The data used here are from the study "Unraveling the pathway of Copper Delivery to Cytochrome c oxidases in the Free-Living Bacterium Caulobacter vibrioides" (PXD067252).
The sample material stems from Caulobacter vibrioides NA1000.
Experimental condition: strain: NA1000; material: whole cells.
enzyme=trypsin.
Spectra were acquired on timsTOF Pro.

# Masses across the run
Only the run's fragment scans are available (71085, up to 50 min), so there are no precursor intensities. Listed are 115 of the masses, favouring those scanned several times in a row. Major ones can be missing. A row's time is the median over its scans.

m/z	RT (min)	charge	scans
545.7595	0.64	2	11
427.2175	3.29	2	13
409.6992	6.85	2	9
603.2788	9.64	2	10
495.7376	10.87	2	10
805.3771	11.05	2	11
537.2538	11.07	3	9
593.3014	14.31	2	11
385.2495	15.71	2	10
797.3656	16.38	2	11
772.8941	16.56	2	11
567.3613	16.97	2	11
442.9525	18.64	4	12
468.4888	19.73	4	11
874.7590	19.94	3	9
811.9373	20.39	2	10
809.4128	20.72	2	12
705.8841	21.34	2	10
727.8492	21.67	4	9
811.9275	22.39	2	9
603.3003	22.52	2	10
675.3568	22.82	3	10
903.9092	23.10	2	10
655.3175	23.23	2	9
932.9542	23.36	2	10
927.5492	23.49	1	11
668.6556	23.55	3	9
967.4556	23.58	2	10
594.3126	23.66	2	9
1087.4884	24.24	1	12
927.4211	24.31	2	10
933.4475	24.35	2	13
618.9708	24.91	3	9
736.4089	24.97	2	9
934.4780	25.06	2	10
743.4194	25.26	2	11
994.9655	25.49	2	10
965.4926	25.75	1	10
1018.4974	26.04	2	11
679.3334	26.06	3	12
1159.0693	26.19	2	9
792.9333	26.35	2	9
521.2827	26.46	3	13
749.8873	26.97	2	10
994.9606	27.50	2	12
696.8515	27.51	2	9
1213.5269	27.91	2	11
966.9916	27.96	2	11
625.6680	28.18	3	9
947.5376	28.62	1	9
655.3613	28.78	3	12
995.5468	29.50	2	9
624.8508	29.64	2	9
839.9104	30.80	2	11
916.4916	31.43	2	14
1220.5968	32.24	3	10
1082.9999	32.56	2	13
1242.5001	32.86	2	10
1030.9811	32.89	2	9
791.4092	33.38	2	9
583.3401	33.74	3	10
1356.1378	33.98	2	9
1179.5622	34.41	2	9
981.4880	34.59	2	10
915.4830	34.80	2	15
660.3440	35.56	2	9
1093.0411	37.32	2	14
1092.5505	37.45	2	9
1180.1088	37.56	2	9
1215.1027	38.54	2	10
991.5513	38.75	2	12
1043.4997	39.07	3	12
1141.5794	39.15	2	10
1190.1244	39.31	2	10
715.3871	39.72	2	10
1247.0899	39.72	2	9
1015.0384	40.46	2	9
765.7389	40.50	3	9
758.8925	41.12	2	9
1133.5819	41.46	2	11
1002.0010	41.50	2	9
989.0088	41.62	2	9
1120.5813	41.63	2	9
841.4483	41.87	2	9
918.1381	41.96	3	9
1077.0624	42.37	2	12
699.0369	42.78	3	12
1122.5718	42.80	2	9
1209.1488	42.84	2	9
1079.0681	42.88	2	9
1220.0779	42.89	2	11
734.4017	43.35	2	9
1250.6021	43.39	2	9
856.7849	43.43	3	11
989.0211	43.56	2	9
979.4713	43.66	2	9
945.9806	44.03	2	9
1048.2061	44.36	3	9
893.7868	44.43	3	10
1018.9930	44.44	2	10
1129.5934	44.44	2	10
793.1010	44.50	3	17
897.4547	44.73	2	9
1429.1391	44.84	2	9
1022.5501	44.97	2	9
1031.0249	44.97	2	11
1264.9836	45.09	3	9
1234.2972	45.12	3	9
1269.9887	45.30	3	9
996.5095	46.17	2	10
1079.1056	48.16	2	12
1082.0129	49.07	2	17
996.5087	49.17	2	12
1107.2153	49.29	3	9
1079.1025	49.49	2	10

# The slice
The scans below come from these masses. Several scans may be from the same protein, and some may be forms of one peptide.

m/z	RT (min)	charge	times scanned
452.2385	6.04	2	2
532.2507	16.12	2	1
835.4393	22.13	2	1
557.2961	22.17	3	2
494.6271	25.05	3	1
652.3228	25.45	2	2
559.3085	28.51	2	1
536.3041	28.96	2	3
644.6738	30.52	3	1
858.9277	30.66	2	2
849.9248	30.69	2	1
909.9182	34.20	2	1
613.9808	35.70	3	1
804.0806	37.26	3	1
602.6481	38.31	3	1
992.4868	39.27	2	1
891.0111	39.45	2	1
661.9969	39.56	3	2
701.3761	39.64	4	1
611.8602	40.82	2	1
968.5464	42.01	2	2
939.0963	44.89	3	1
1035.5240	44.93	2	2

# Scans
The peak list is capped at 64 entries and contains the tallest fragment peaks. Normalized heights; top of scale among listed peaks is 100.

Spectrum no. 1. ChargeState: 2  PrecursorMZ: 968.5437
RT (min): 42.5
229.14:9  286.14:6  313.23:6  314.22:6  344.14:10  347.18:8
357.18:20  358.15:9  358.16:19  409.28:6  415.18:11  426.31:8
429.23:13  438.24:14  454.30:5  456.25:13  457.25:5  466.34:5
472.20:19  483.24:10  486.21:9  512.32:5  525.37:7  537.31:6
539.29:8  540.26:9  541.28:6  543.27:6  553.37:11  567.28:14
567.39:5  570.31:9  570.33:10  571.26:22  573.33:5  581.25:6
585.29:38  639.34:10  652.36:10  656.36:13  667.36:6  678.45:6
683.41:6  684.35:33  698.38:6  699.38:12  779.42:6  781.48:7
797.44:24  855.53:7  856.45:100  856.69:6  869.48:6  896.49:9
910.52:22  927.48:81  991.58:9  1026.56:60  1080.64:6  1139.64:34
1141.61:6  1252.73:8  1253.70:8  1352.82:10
Putative IDs:
1) LDEVGAVILVAPGEEVVAR - highly likely
Protein: Type II secretion pathway protein L (CCNA_00180, A0A0H3C657)
Assignments: 856.45 y8, 927.48 y9, 1026.56 y10, 585.29 b6, 1139.64 y11, 684.35 b7, 797.44 b8, 910.52 b9, 357.18 EVGA internal, 358.16 b3, 567.28 b6-18, 656.36 a7, 415.18 GEEV internal, 570.33 y11(2+), 991.58 b10-18, 1252.73 y12, 286.14 EVG internal, 1080.64 b11, 779.42 b8-18, 573.33 y5

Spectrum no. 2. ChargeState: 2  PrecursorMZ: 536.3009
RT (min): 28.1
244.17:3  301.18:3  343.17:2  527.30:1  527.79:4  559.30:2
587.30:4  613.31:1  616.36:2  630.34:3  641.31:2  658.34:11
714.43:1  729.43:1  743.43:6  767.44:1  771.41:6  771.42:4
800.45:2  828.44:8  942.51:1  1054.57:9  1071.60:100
Putative IDs:
1) RADLMALGPK - almost certain
Protein: SOS-induced DUF1052 family protein (mmcB, A0A0H3CFB9)
Assignments: 1071.60 parent, 658.34 b6, 828.44 b8, 743.43 a7, 771.42 b7, 527.79 parent-17(2+), 587.30 b5, 630.34 a6, 244.17 y2, 301.18 y3, 641.31 b6-17, 343.17 b3, 616.36 y6, 800.45 a8, 729.43 y7, 527.30 parent-18(2+)

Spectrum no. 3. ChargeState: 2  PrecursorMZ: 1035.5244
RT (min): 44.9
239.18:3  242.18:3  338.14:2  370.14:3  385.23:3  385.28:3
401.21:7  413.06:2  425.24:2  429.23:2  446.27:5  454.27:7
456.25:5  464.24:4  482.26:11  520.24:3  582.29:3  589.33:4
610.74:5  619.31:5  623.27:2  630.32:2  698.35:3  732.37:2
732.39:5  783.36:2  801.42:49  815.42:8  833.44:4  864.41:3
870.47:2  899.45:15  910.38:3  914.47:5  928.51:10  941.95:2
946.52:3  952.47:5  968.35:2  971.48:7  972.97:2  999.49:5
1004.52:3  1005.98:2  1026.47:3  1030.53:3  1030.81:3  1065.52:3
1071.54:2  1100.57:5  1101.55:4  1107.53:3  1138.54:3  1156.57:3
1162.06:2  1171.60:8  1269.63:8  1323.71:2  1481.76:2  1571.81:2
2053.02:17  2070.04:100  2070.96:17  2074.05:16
Putative IDs:
1) GLETVNDGLAADIPEEWLK - highly likely
Protein: VWA domain-containing protein (CCNA_02155, A0A0H3C952)
Assignments: 2070.04 parent, 801.42 y6, 899.45 b9, 482.26 b5-18, 1269.63 b13, 1171.60 y10, 401.21 b4, 1100.57 y9, 446.27 y3, 952.47 b10-18, 1156.57 b12, 242.18 y2-18, 1138.54 b12-18, 1323.71 y12-18, 941.95 y17-17(2+)

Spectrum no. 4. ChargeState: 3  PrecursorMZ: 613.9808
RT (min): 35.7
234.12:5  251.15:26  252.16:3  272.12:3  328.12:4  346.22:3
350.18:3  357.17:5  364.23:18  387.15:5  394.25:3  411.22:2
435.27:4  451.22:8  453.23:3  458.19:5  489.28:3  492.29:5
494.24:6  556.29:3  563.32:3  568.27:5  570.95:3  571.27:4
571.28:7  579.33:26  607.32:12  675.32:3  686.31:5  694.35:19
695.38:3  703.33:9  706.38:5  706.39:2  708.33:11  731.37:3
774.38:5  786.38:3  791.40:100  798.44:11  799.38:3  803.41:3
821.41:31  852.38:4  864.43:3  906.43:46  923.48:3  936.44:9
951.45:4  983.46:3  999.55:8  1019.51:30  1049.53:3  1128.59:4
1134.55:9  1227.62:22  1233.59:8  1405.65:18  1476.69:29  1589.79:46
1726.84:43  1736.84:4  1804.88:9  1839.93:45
Putative IDs:
1) LHLAGDVDIDPDKFER - almost certain
Protein: Peptidyl-dipeptidase DCP (CCNA_03816, A0A0H3CG38)
Assignments: 791.40 y6, 906.43 y7, 1589.79 y14, 1839.93 parent, 1726.84 y15, 821.41 b8, 1019.51 y8, 1476.69 y13, 579.33 y4, 251.15 b2, 694.35 y5, 1405.65 y12, 364.23 b3, 607.32 b6, 703.33 y12(2+), 1134.55 y9, 1233.59 y10, 451.22 y3, 387.15 GDVD internal, 492.29 b5, 774.38 y6-17, 435.27 b4, 328.12 DPD internal, 1049.53 b10, 786.38 y14-18(2+), 346.22 b3-18, 272.12 GDV internal, 803.41 b8-18, 411.22 b8(2+), 706.39 b7

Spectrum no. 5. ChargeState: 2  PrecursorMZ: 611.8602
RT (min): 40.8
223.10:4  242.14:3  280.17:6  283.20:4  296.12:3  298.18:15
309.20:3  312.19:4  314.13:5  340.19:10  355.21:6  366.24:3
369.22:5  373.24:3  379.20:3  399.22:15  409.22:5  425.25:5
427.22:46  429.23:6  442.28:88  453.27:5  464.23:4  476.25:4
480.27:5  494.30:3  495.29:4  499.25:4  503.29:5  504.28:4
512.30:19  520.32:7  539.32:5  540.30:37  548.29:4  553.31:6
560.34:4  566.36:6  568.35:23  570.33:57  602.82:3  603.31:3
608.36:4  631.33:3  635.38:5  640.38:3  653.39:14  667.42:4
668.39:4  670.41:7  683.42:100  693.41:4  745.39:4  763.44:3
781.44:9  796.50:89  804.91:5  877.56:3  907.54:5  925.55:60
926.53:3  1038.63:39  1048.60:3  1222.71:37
Putative IDs:
1) SPLEILQPLGR - almost certain
Protein: PTS system, N-acetylglucosamine-specific IIBC component (CCNA_00458, A0A0H3C5G3)
Assignments: 683.42 y6, 796.50 y7, 442.28 y4, 925.55 y8, 570.33 y5, 427.22 b4, 1038.63 y9, 1222.71 parent, 540.30 b5, 568.35 y10(2+), 512.30 a5, 298.18 b3, 399.22 a4, 653.39 b6, 781.44 b7, 280.17 b3-18, 566.36 PLEIL internal, 553.31 y5-17, 425.25 y4-17, 907.54 y8-18, 635.38 b6-18, 453.27 PLEI internal, 1048.60 b10, 763.44 b7-18

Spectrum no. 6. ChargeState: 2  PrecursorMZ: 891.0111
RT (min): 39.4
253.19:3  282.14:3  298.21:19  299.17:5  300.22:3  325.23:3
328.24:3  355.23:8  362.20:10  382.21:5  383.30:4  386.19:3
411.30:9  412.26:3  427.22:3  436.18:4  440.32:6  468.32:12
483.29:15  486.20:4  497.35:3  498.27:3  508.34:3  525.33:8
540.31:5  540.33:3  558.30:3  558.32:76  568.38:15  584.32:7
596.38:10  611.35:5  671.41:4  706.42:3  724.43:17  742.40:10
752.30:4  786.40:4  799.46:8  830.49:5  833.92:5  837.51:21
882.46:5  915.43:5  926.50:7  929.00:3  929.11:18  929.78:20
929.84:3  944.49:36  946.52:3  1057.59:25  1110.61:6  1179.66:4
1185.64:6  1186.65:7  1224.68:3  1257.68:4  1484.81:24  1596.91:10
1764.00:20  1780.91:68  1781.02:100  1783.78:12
Putative IDs: no peptide assigned
Part of the spectrum fits: IAIIGGAQLNGTIPVSGAK, charge 2, m/z 890.52; its peaks: 362.20 y4, 411.30 b4, 468.32 b5, 558.32 y6, 596.38 b7, 671.41 y7, 724.43 b8

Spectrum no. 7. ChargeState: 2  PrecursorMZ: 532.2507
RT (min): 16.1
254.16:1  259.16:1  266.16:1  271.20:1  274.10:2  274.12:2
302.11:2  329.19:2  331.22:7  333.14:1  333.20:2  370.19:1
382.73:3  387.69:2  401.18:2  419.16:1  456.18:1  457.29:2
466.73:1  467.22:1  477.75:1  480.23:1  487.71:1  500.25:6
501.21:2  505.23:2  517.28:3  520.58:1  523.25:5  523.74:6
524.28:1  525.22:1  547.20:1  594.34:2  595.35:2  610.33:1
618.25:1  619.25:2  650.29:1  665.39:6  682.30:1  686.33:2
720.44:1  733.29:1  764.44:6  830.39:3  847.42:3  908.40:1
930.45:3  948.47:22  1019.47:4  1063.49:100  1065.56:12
Putative IDs:
1) DTGSWADRR - almost certain
Protein: DUF3089 domain-containing protein (CCNA_01500, A0A0H3C6S2)
Assignments: 1063.49 parent, 948.47 y8, 331.22 y2, 523.74 parent-17(2+), 523.25 parent-18(2+), 930.45 y8-18, 830.39 y7-17, 517.28 y4, 847.42 y7, 274.10 b3, 618.25 b6

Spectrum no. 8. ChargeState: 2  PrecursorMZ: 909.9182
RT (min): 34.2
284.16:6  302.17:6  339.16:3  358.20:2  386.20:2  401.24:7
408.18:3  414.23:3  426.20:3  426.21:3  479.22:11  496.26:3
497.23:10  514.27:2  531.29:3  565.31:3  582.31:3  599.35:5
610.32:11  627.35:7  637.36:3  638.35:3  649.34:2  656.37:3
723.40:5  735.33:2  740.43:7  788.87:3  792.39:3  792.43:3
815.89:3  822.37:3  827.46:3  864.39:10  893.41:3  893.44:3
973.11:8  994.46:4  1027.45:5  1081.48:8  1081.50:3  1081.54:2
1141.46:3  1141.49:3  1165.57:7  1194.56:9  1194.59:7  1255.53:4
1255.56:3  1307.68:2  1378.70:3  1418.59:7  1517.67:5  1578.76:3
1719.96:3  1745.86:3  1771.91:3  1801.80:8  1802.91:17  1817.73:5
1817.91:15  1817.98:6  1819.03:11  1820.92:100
Putative IDs:
1) STIVYNNYSDMDQLR - almost certain
Protein: Type II secretion pathway protein L (CCNA_00180, A0A0H3C657)
Assignments: 864.39 y7, 1418.59 y11, 401.24 b4, 302.17 b3, 284.16 b3-18, 1027.45 y8, 1517.67 y12, 1255.53 y10, 531.29 y4, 1141.49 y9, 792.39 b7, 815.89 y13(2+), 514.27 y4-17

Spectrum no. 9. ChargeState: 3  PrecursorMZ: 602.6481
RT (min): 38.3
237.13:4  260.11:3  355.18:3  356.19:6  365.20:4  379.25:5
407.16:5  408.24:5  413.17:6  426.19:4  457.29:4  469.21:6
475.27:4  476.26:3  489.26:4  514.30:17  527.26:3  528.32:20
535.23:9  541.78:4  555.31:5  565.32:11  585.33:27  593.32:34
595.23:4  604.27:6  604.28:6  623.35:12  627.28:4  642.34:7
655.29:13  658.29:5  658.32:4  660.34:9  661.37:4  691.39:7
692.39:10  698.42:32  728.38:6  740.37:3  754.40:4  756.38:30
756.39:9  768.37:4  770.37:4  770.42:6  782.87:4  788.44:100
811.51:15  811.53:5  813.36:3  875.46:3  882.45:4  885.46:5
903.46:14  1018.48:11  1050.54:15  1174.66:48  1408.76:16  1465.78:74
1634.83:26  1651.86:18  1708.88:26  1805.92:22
Putative IDs:
1) HVGLWYFDPYARPGK - highly likely
Protein: Peptidyl-dipeptidase DCP (CCNA_03816, A0A0H3CG38)
Assignments: 788.44 y7, 593.32 b5, 756.38 b6, 1805.92 parent, 528.32 y5, 1050.54 y9, 903.46 b7, 565.32 a5, 1018.48 b8, 691.39 y6, 642.34 PYARPG internal, 728.38 a6, 457.29 y4, 237.13 b2
Another precursor seems to contribute: VGWGYAPEHIIAPIER, charge 3, m/z 603.32; its peaks: 585.33 y5, 698.42 y6, 811.51 y7, 1174.66 y10, 1408.76 y12, 1465.78 y13, 1651.86 y14, 1708.88 y15

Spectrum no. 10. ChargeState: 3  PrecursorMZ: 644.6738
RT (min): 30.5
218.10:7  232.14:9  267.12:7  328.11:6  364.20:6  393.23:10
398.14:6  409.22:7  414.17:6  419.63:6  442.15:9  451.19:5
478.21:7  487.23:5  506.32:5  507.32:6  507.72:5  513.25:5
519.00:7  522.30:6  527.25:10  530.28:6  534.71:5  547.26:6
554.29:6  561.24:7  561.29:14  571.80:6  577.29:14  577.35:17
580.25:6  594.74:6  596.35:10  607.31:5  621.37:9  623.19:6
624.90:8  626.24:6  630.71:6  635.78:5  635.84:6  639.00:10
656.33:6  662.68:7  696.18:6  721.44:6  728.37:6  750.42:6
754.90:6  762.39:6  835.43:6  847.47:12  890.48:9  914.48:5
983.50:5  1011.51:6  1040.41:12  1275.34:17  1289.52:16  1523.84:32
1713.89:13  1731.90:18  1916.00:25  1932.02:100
Putative IDs:
1) LSAHYDKINQNAALFAR - highly likely
Protein: Peptidyl-dipeptidase DCP (CCNA_03816, A0A0H3CG38)
Assignments: 1932.02 parent, 1731.90 y15, 577.35 y5, 577.29 b10-17(2+), 1713.89 y15-18, 639.00 parent-17(3+), 393.23 y3, 890.48 y8, 409.22 b4, 762.39 y13(2+), 835.43 b15-17(2+), 554.29 y14(3+), 506.32 y4, 513.25 b9-17(2+)

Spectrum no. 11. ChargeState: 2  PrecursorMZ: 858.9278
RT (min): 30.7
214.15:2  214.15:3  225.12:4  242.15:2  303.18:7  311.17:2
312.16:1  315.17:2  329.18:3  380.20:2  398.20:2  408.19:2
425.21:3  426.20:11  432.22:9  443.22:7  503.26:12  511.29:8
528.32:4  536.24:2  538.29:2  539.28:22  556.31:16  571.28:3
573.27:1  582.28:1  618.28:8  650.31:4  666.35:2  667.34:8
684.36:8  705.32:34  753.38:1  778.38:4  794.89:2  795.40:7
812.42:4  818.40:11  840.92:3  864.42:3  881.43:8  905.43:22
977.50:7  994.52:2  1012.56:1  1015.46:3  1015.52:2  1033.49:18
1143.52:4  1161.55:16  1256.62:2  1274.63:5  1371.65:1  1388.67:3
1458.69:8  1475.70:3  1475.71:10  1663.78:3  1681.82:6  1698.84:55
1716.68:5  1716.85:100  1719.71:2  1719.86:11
Putative IDs:
1) QISNLQQSISDAEQR - almost certain
Protein: Keratin, type II cytoskeletal 1 (KRT1, P04264, Homo sapiens) (or a close relative), a common contaminant
Assignments: 1716.85 parent, 705.32 y6, 905.43 y8, 539.28 b5-17, 1033.49 y9, 1161.55 y10, 556.31 b5, 503.26 y4, 818.40 y7, 426.20 b4-17, 1475.71 y13, 432.22 y3, 667.34 b6-17, 618.28 y5, 684.36 b6, 1458.69 y13-17, 795.40 b7-17, 443.22 b4, 303.18 y2, 1274.63 y11, 225.12 b2-17, 812.42 b7, 1143.52 y10-18, 528.32 a5, 329.18 b3, 1388.67 y12, 214.15 a2, 425.21 b4-18, 994.52 b9-18, 311.17 b3-18, 242.15 b2, 794.89 y14(2+), 666.35 b6-18, 315.17 ISN internal, 1256.62 y11-18, 538.29 b5-18, 1371.65 y12-17, 312.16 b3-17

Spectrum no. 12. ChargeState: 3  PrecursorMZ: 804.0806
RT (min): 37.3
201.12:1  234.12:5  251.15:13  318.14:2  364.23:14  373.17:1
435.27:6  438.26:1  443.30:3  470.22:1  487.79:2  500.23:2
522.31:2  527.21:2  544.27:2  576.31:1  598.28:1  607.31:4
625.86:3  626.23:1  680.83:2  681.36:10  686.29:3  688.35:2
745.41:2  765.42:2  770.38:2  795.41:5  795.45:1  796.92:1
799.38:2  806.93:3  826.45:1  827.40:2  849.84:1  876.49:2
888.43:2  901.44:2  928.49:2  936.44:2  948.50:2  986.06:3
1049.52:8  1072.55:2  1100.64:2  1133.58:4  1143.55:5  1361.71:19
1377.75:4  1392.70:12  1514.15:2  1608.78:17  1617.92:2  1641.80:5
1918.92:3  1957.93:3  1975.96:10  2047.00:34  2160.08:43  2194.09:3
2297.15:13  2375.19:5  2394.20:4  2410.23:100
Compared with scan 4, the neutral mass is about 570.30 Da heavier. The peaks in common include scan 4's b2, b3, b4, b6 and b10. Moved by the same mass: that scan's y6 to 1361.71 (y11 here), y12 to 1975.96 (y17 here), y13 to 2047.00 (y18 here), y14 to 2160.08 (y19 here), y15 to 2297.15 (y20 here).
Putative IDs:
1) LHLAGDVDIDPDKFEREELAK - highly likely
Protein: Peptidyl-dipeptidase DCP (CCNA_03816, A0A0H3CG38)
Assignments: 2410.23 parent, 2160.08 y19, 2047.00 y18, 1361.71 y11, 364.23 b3, 251.15 b2, 2297.15 y20, 1975.96 y17, 681.36 y11(2+), 1049.52 b10, 435.27 b4, 795.41 y13(2+), 607.31 b6, 1957.93 y17-18, 1918.92 y16, 745.41 y6, 201.12 y2-17

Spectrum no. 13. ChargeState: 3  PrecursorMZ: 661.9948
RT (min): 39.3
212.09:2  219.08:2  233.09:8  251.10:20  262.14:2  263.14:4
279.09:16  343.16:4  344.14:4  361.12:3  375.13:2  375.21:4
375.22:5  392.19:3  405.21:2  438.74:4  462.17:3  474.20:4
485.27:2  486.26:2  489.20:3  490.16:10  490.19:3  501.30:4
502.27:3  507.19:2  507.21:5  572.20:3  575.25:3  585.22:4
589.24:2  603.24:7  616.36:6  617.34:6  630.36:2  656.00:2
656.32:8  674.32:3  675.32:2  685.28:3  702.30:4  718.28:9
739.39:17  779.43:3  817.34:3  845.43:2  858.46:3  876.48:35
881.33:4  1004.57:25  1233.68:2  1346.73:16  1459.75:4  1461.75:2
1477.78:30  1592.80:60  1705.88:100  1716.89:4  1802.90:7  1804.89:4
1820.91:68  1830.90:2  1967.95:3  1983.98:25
Putative IDs:
1) YDLDMNEVKPYLQLDK - almost certain
Protein: Peptidyl-dipeptidase DCP (CCNA_03816, A0A0H3CG38)
Assignments: 1705.88 y14, 1820.91 y15, 1592.80 y13, 876.48 y7, 1477.78 y12, 1983.98 parent, 1004.57 y8, 251.10 a2, 739.39 y12(2+), 279.09 b2, 1346.73 y11, 490.16 DMNE internal, 656.32 parent-17(3+), 1802.90 y15-18, 616.36 y5, 375.22 y3, 507.21 b4, 343.16 NEV internal, 1459.75 y12-18, 438.74 y7(2+), 881.33 b7, 474.20 LDMN internal, 344.14 DLD internal, 361.12 DMN internal, 779.43 y6, 502.27 PYLQ internal, 489.20 b4-18, 858.46 y7-18, 392.19 b3, 375.13 MNE internal, 262.14 y2, 485.27 y4-18, 486.26 y4-17, 656.00 parent-18(3+)

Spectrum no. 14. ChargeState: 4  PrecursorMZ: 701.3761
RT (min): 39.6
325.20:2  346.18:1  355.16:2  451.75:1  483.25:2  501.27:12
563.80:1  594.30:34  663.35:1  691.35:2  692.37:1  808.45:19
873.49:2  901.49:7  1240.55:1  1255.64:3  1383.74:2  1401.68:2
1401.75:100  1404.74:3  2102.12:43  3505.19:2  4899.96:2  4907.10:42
Putative IDs: unidentified

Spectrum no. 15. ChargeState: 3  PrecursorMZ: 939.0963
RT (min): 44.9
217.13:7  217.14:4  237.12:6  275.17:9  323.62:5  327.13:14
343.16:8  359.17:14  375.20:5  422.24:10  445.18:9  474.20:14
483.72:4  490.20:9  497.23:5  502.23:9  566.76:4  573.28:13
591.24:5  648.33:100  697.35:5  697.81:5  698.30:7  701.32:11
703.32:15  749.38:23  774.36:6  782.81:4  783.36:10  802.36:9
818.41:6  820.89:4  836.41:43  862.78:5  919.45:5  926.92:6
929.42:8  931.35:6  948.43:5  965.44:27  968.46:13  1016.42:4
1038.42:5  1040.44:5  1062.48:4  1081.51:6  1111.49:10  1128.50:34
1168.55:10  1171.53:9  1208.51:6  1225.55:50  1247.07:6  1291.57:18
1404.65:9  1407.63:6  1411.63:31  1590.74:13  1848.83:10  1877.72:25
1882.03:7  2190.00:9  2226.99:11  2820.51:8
Putative IDs:
1) MLNDVQTYYYIWGSNMSTPEFQK - almost certain
Protein: Peptidyl-dipeptidase DCP (CCNA_03816, A0A0H3CG38)
Assignments: 648.33 y5, 1225.55 y11, 836.41 y7, 1128.50 b9, 1411.63 y12, 965.44 b8, 749.38 y6, 1291.57 b10, 474.20 b4, 359.17 b3, 573.28 b5, 1590.74 b12, 701.32 b6, 1111.49 b9-17, 1848.83 b15, 1168.55 y10, 422.24 y3, 1404.65 b11, 502.23 PEFQ internal, 490.20 YYY internal, 802.36 b7, 445.18 WGSN internal, 1171.53 y19(2+), 275.17 y2, 343.16 LND internal, 217.13 a2, 1208.51 y11-17, 1081.51 y9, 818.41 y7-18, 948.43 b8-17, 375.20 y6(2+), 591.24 TYYY internal, 697.81 y12-17(2+)

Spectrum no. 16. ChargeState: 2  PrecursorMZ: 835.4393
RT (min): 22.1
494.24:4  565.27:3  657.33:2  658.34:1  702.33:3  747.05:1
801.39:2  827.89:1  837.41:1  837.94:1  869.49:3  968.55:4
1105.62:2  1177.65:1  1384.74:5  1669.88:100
Putative IDs:
1) VGEHAAHVVLGPEAQR - highly likely
Protein: PTS system, N-acetylglucosamine-specific IIBC component (CCNA_00458, A0A0H3C5G3)
Assignments: 1669.88 parent, 1384.74 y13, 968.55 y9, 494.24 b5, 565.27 b6, 869.49 y8, 702.33 b7, 801.39 b8, 657.33 y6, 1105.62 y10

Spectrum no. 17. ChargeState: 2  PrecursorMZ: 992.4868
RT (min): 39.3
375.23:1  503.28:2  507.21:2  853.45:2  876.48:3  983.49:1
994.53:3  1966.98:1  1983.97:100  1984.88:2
The same neutral mass as scan 13, at another charge and at about the same time. The peaks in common include scan 13's b4, y3 and y7.
Putative IDs:
1) YDLDMNEVKPYLQLDK - highly likely
Protein: Peptidyl-dipeptidase DCP (CCNA_03816, A0A0H3CG38)
Assignments: 1983.97 parent, 876.48 y7, 507.21 b4, 853.45 y14(2+), 503.28 y4, 375.23 y3, 983.49 parent-18(2+)

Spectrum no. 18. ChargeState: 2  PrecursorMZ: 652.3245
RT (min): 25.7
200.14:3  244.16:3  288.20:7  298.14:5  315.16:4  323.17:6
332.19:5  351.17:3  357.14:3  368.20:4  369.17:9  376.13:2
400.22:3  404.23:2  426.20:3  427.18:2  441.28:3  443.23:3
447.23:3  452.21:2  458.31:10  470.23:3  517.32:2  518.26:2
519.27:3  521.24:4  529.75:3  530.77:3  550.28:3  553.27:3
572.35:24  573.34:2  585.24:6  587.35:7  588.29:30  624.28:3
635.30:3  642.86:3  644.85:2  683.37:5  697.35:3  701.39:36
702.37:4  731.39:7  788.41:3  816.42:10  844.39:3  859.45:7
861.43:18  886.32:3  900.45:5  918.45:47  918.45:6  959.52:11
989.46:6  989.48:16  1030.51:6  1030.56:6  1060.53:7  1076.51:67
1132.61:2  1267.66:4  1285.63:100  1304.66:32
Putative IDs:
1) QVSAGC(+57.02)ENGLLR - almost certain
Protein: DUF3089 domain-containing protein (CCNA_01500, A0A0H3C6S2)
Assignments: 1076.51 y10, 918.45 y8, 701.39 y6, 588.29 y11(2+), 572.35 y5, 861.43 y7, 989.48 y9, 458.31 y4, 369.17 b4-17, 288.20 y2, 585.24 b6-18, 900.45 y8-18, 298.14 b3-17, 683.37 y6-18, 315.16 b3, 368.20 b4-18, 443.23 b5, 441.28 y4-17, 426.20 b5-17, 529.75 y10-18(2+), 200.14 a2, 844.39 y7-17

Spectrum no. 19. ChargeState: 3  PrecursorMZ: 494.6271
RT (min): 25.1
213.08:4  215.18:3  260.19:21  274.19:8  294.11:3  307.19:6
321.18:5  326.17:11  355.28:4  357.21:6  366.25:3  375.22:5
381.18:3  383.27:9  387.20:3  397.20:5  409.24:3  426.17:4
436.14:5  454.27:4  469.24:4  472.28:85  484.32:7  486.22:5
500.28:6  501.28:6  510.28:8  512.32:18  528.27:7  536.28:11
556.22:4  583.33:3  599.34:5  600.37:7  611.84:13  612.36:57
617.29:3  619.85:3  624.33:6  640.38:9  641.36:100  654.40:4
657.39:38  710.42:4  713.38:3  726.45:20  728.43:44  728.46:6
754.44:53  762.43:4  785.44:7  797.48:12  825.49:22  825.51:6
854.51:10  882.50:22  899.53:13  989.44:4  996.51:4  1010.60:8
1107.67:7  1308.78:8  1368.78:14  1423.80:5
Putative IDs:
1) LLREEIAGKPDLK - almost certain
Protein: DUF3089 domain-containing protein (CCNA_01500, A0A0H3C6S2)
Assignments: 641.36 b5, 472.28 y4, 754.44 b6, 728.43 y7, 657.39 y6, 882.50 b8, 825.49 b7, 260.19 y2, 726.45 a6, 512.32 b4, 1368.78 y12, 611.84 b11(2+), 797.48 a7, 326.17 PDL internal, 854.51 a8, 383.27 b3, 1010.60 b9, 1107.67 b10, 528.27 LREE internal, 600.37 y5, 484.32 a4, 357.21 y3-18, 624.33 b5-17, 375.22 y3, 321.18 b5(2+), 355.28 a3, 454.27 y4-18, 710.42 y7-18, 366.25 b3-17, 619.85 y11-17(2+)

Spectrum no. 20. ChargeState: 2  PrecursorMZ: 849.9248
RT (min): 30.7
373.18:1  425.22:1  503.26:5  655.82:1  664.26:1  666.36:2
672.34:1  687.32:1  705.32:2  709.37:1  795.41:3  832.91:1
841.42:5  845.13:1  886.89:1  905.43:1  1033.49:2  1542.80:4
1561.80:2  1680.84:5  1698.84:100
Putative IDs:
1) QIS(-18.01)NLQQSISDAEQR - less likely
Protein: Keratin, type II cytoskeletal 1 (KRT1, P04264, Homo sapiens) (or a close relative), a common contaminant, if the peptide is right
Assignments: 1698.84 parent, 503.26 y4, 841.42 parent-17(2+), 705.32 y6, 1033.49 y9, 666.36 b6, 905.43 y8, 425.22 b4

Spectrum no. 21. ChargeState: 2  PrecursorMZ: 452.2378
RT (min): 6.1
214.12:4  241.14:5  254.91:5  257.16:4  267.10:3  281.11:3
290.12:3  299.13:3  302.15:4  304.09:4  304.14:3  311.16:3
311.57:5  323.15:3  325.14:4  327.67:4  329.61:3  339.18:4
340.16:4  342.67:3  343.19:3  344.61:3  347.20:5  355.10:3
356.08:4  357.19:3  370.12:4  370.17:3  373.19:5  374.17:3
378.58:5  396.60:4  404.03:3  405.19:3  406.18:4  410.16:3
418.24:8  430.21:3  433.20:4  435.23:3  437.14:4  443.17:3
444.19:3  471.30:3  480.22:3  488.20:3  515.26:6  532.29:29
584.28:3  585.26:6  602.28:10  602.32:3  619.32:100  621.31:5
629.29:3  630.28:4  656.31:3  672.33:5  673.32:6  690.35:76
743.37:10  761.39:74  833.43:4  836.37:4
Putative IDs:
1) AAAASNAATR - highly likely
2) AAAASNATAR - less likely
Different peptides fit this precursor.
Assignments (first sequence): 619.32 y6, 690.35 y7, 761.39 y8, 532.29 y5, 418.24 y4, 673.32 y7-17, 515.26 y5-17, 347.20 y3, 214.12 b3

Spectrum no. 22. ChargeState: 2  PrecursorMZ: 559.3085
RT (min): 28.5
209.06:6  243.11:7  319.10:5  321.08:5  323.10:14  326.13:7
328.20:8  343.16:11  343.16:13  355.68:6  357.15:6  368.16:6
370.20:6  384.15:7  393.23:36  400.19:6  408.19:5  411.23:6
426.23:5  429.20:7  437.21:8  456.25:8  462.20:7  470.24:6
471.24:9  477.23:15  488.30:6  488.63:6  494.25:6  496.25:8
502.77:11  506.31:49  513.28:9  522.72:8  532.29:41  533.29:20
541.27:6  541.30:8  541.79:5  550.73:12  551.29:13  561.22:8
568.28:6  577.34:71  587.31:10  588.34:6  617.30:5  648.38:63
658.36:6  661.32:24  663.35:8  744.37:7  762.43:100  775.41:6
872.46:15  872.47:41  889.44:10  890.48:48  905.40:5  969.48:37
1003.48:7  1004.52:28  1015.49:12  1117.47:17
Against scan 10, this peptide measures about 814.40 Da lighter. Recurring here: that scan's y3, y4, y5 and y8.
Putative IDs:
1) INQNAALFAR - almost certain
Protein: Peptidyl-dipeptidase DCP (CCNA_03816, A0A0H3CG38)
Assignments: 762.43 y7, 577.34 y5, 648.38 y6, 506.31 y4, 890.48 y8, 393.23 y3, 1004.52 y9, 872.46 b8, 502.77 y9(2+), 513.28 a5, 328.20 a3, 243.11 NQ internal, 494.25 y9-17(2+), 357.15 NQN internal, 488.30 y4-18, 541.27 b5, 470.24 b4
Another precursor seems to contribute: LNDLEPPYR, charge 2, m/z 558.79; its peaks: 343.16 b3, 456.25 b4, 532.29 y4, 889.44 y7

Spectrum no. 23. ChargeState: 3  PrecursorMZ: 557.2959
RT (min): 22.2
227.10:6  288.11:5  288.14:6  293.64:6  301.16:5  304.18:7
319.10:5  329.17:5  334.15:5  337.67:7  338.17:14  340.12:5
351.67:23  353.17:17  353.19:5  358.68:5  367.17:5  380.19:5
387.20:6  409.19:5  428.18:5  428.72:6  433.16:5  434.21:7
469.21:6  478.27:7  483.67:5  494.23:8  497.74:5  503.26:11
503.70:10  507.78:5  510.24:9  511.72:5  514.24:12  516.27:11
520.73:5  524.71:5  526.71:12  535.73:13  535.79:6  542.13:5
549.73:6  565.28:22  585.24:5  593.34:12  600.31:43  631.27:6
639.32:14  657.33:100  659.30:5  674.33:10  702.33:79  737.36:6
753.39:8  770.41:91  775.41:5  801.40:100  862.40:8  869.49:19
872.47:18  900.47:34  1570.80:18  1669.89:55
Same neutral mass as scan 16, at another charge and at about the same time. Recurring here: scan 16's b5, b6, b7, b8, y6 and y8.
Putative IDs:
1) VGEHAAHVVLGPEAQR - almost certain
Protein: PTS system, N-acetylglucosamine-specific IIBC component (CCNA_00458, A0A0H3C5G3)
Assignments: 657.33 y6, 801.40 b8, 770.41 y7, 702.33 b7, 600.31 y5, 900.47 b9, 351.67 b7(2+), 565.28 b6, 869.49 y8, 872.47 a9, 1570.80 y15, 639.32 y6-18, 503.26 y4, 753.39 y7-17, 494.23 b5, 535.79 b11(2+), 227.10 PE internal, 329.17 y6(2+)

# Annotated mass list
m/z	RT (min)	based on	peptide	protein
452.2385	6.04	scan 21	AAAASNAATR	-
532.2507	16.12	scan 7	DTGSWADRR	DUF3089 domain-containing protein (A0A0H3C6S2)
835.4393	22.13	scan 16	VGEHAAHVVLGPEAQR	PTS system, N-acetylglucosamine-specific IIBC component (A0A0H3C5G3)
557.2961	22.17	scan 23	VGEHAAHVVLGPEAQR	PTS system, N-acetylglucosamine-specific IIBC component (A0A0H3C5G3)
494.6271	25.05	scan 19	LLREEIAGKPDLK	DUF3089 domain-containing protein (A0A0H3C6S2)
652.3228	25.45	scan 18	QVSAGC(+57.02)ENGLLR	DUF3089 domain-containing protein (A0A0H3C6S2)
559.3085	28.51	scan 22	INQNAALFAR	Peptidyl-dipeptidase DCP (A0A0H3CG38)
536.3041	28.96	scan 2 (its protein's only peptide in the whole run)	RADLMALGPK	mmcB (rests on one peptide)
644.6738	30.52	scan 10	LSAHYDKINQNAALFAR	Peptidyl-dipeptidase DCP (A0A0H3CG38)
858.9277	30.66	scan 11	QISNLQQSISDAEQR	KRT1 of Homo sapiens (or a close relative), a contaminant
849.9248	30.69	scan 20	QIS(-18.01)NLQQSISDAEQR (only a guess)	KRT1 of Homo sapiens (or a close relative), a contaminant, if the peptide is right
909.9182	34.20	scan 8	STIVYNNYSDMDQLR	Type II secretion pathway protein L (A0A0H3C657)
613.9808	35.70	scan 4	LHLAGDVDIDPDKFER	Peptidyl-dipeptidase DCP (A0A0H3CG38)
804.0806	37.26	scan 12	LHLAGDVDIDPDKFEREELAK	Peptidyl-dipeptidase DCP (A0A0H3CG38)
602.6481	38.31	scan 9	HVGLWYFDPYARPGK	Peptidyl-dipeptidase DCP (A0A0H3CG38)
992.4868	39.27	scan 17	YDLDMNEVKPYLQLDK	Peptidyl-dipeptidase DCP (A0A0H3CG38)
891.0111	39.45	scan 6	unassigned	-
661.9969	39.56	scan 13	YDLDMNEVKPYLQLDK	Peptidyl-dipeptidase DCP (A0A0H3CG38)
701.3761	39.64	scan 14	unassigned	-
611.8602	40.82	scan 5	SPLEILQPLGR	PTS system, N-acetylglucosamine-specific IIBC component (A0A0H3C5G3)
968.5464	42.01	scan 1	LDEVGAVILVAPGEEVVAR	Type II secretion pathway protein L (A0A0H3C657)
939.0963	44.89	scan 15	MLNDVQTYYYIWGSNMSTPEFQK	Peptidyl-dipeptidase DCP (A0A0H3CG38)
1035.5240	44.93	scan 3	GLETVNDGLAADIPEEWLK	VWA domain-containing protein (A0A0H3C952)

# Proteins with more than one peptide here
- Scans 1 and 8: 2 peptides of Type II secretion pathway protein L (CCNA_00180, A0A0H3C657). These scans cover residues 43-61 and 322-336 of its 368 residues.
- Scans 4, 9, 10, 12, 13, 15, 17 and 22: 7 peptides of Peptidyl-dipeptidase DCP (CCNA_03816, A0A0H3CG38). These scans cover residues 94-116, 125-141, 373-388, 429-443 and 584-604 of its 708 residues.
- Scans 5, 16 and 23: 2 peptides of PTS system, N-acetylglucosamine-specific IIBC component (CCNA_00458, A0A0H3C5G3). These scans cover residues 3-13 and 560-575 of its 584 residues.
- Scans 7, 18 and 19: 3 peptides of DUF3089 domain-containing protein (CCNA_01500, A0A0H3C6S2). These scans cover residues 189-201, 316-327 and 338-346 of its 384 residues.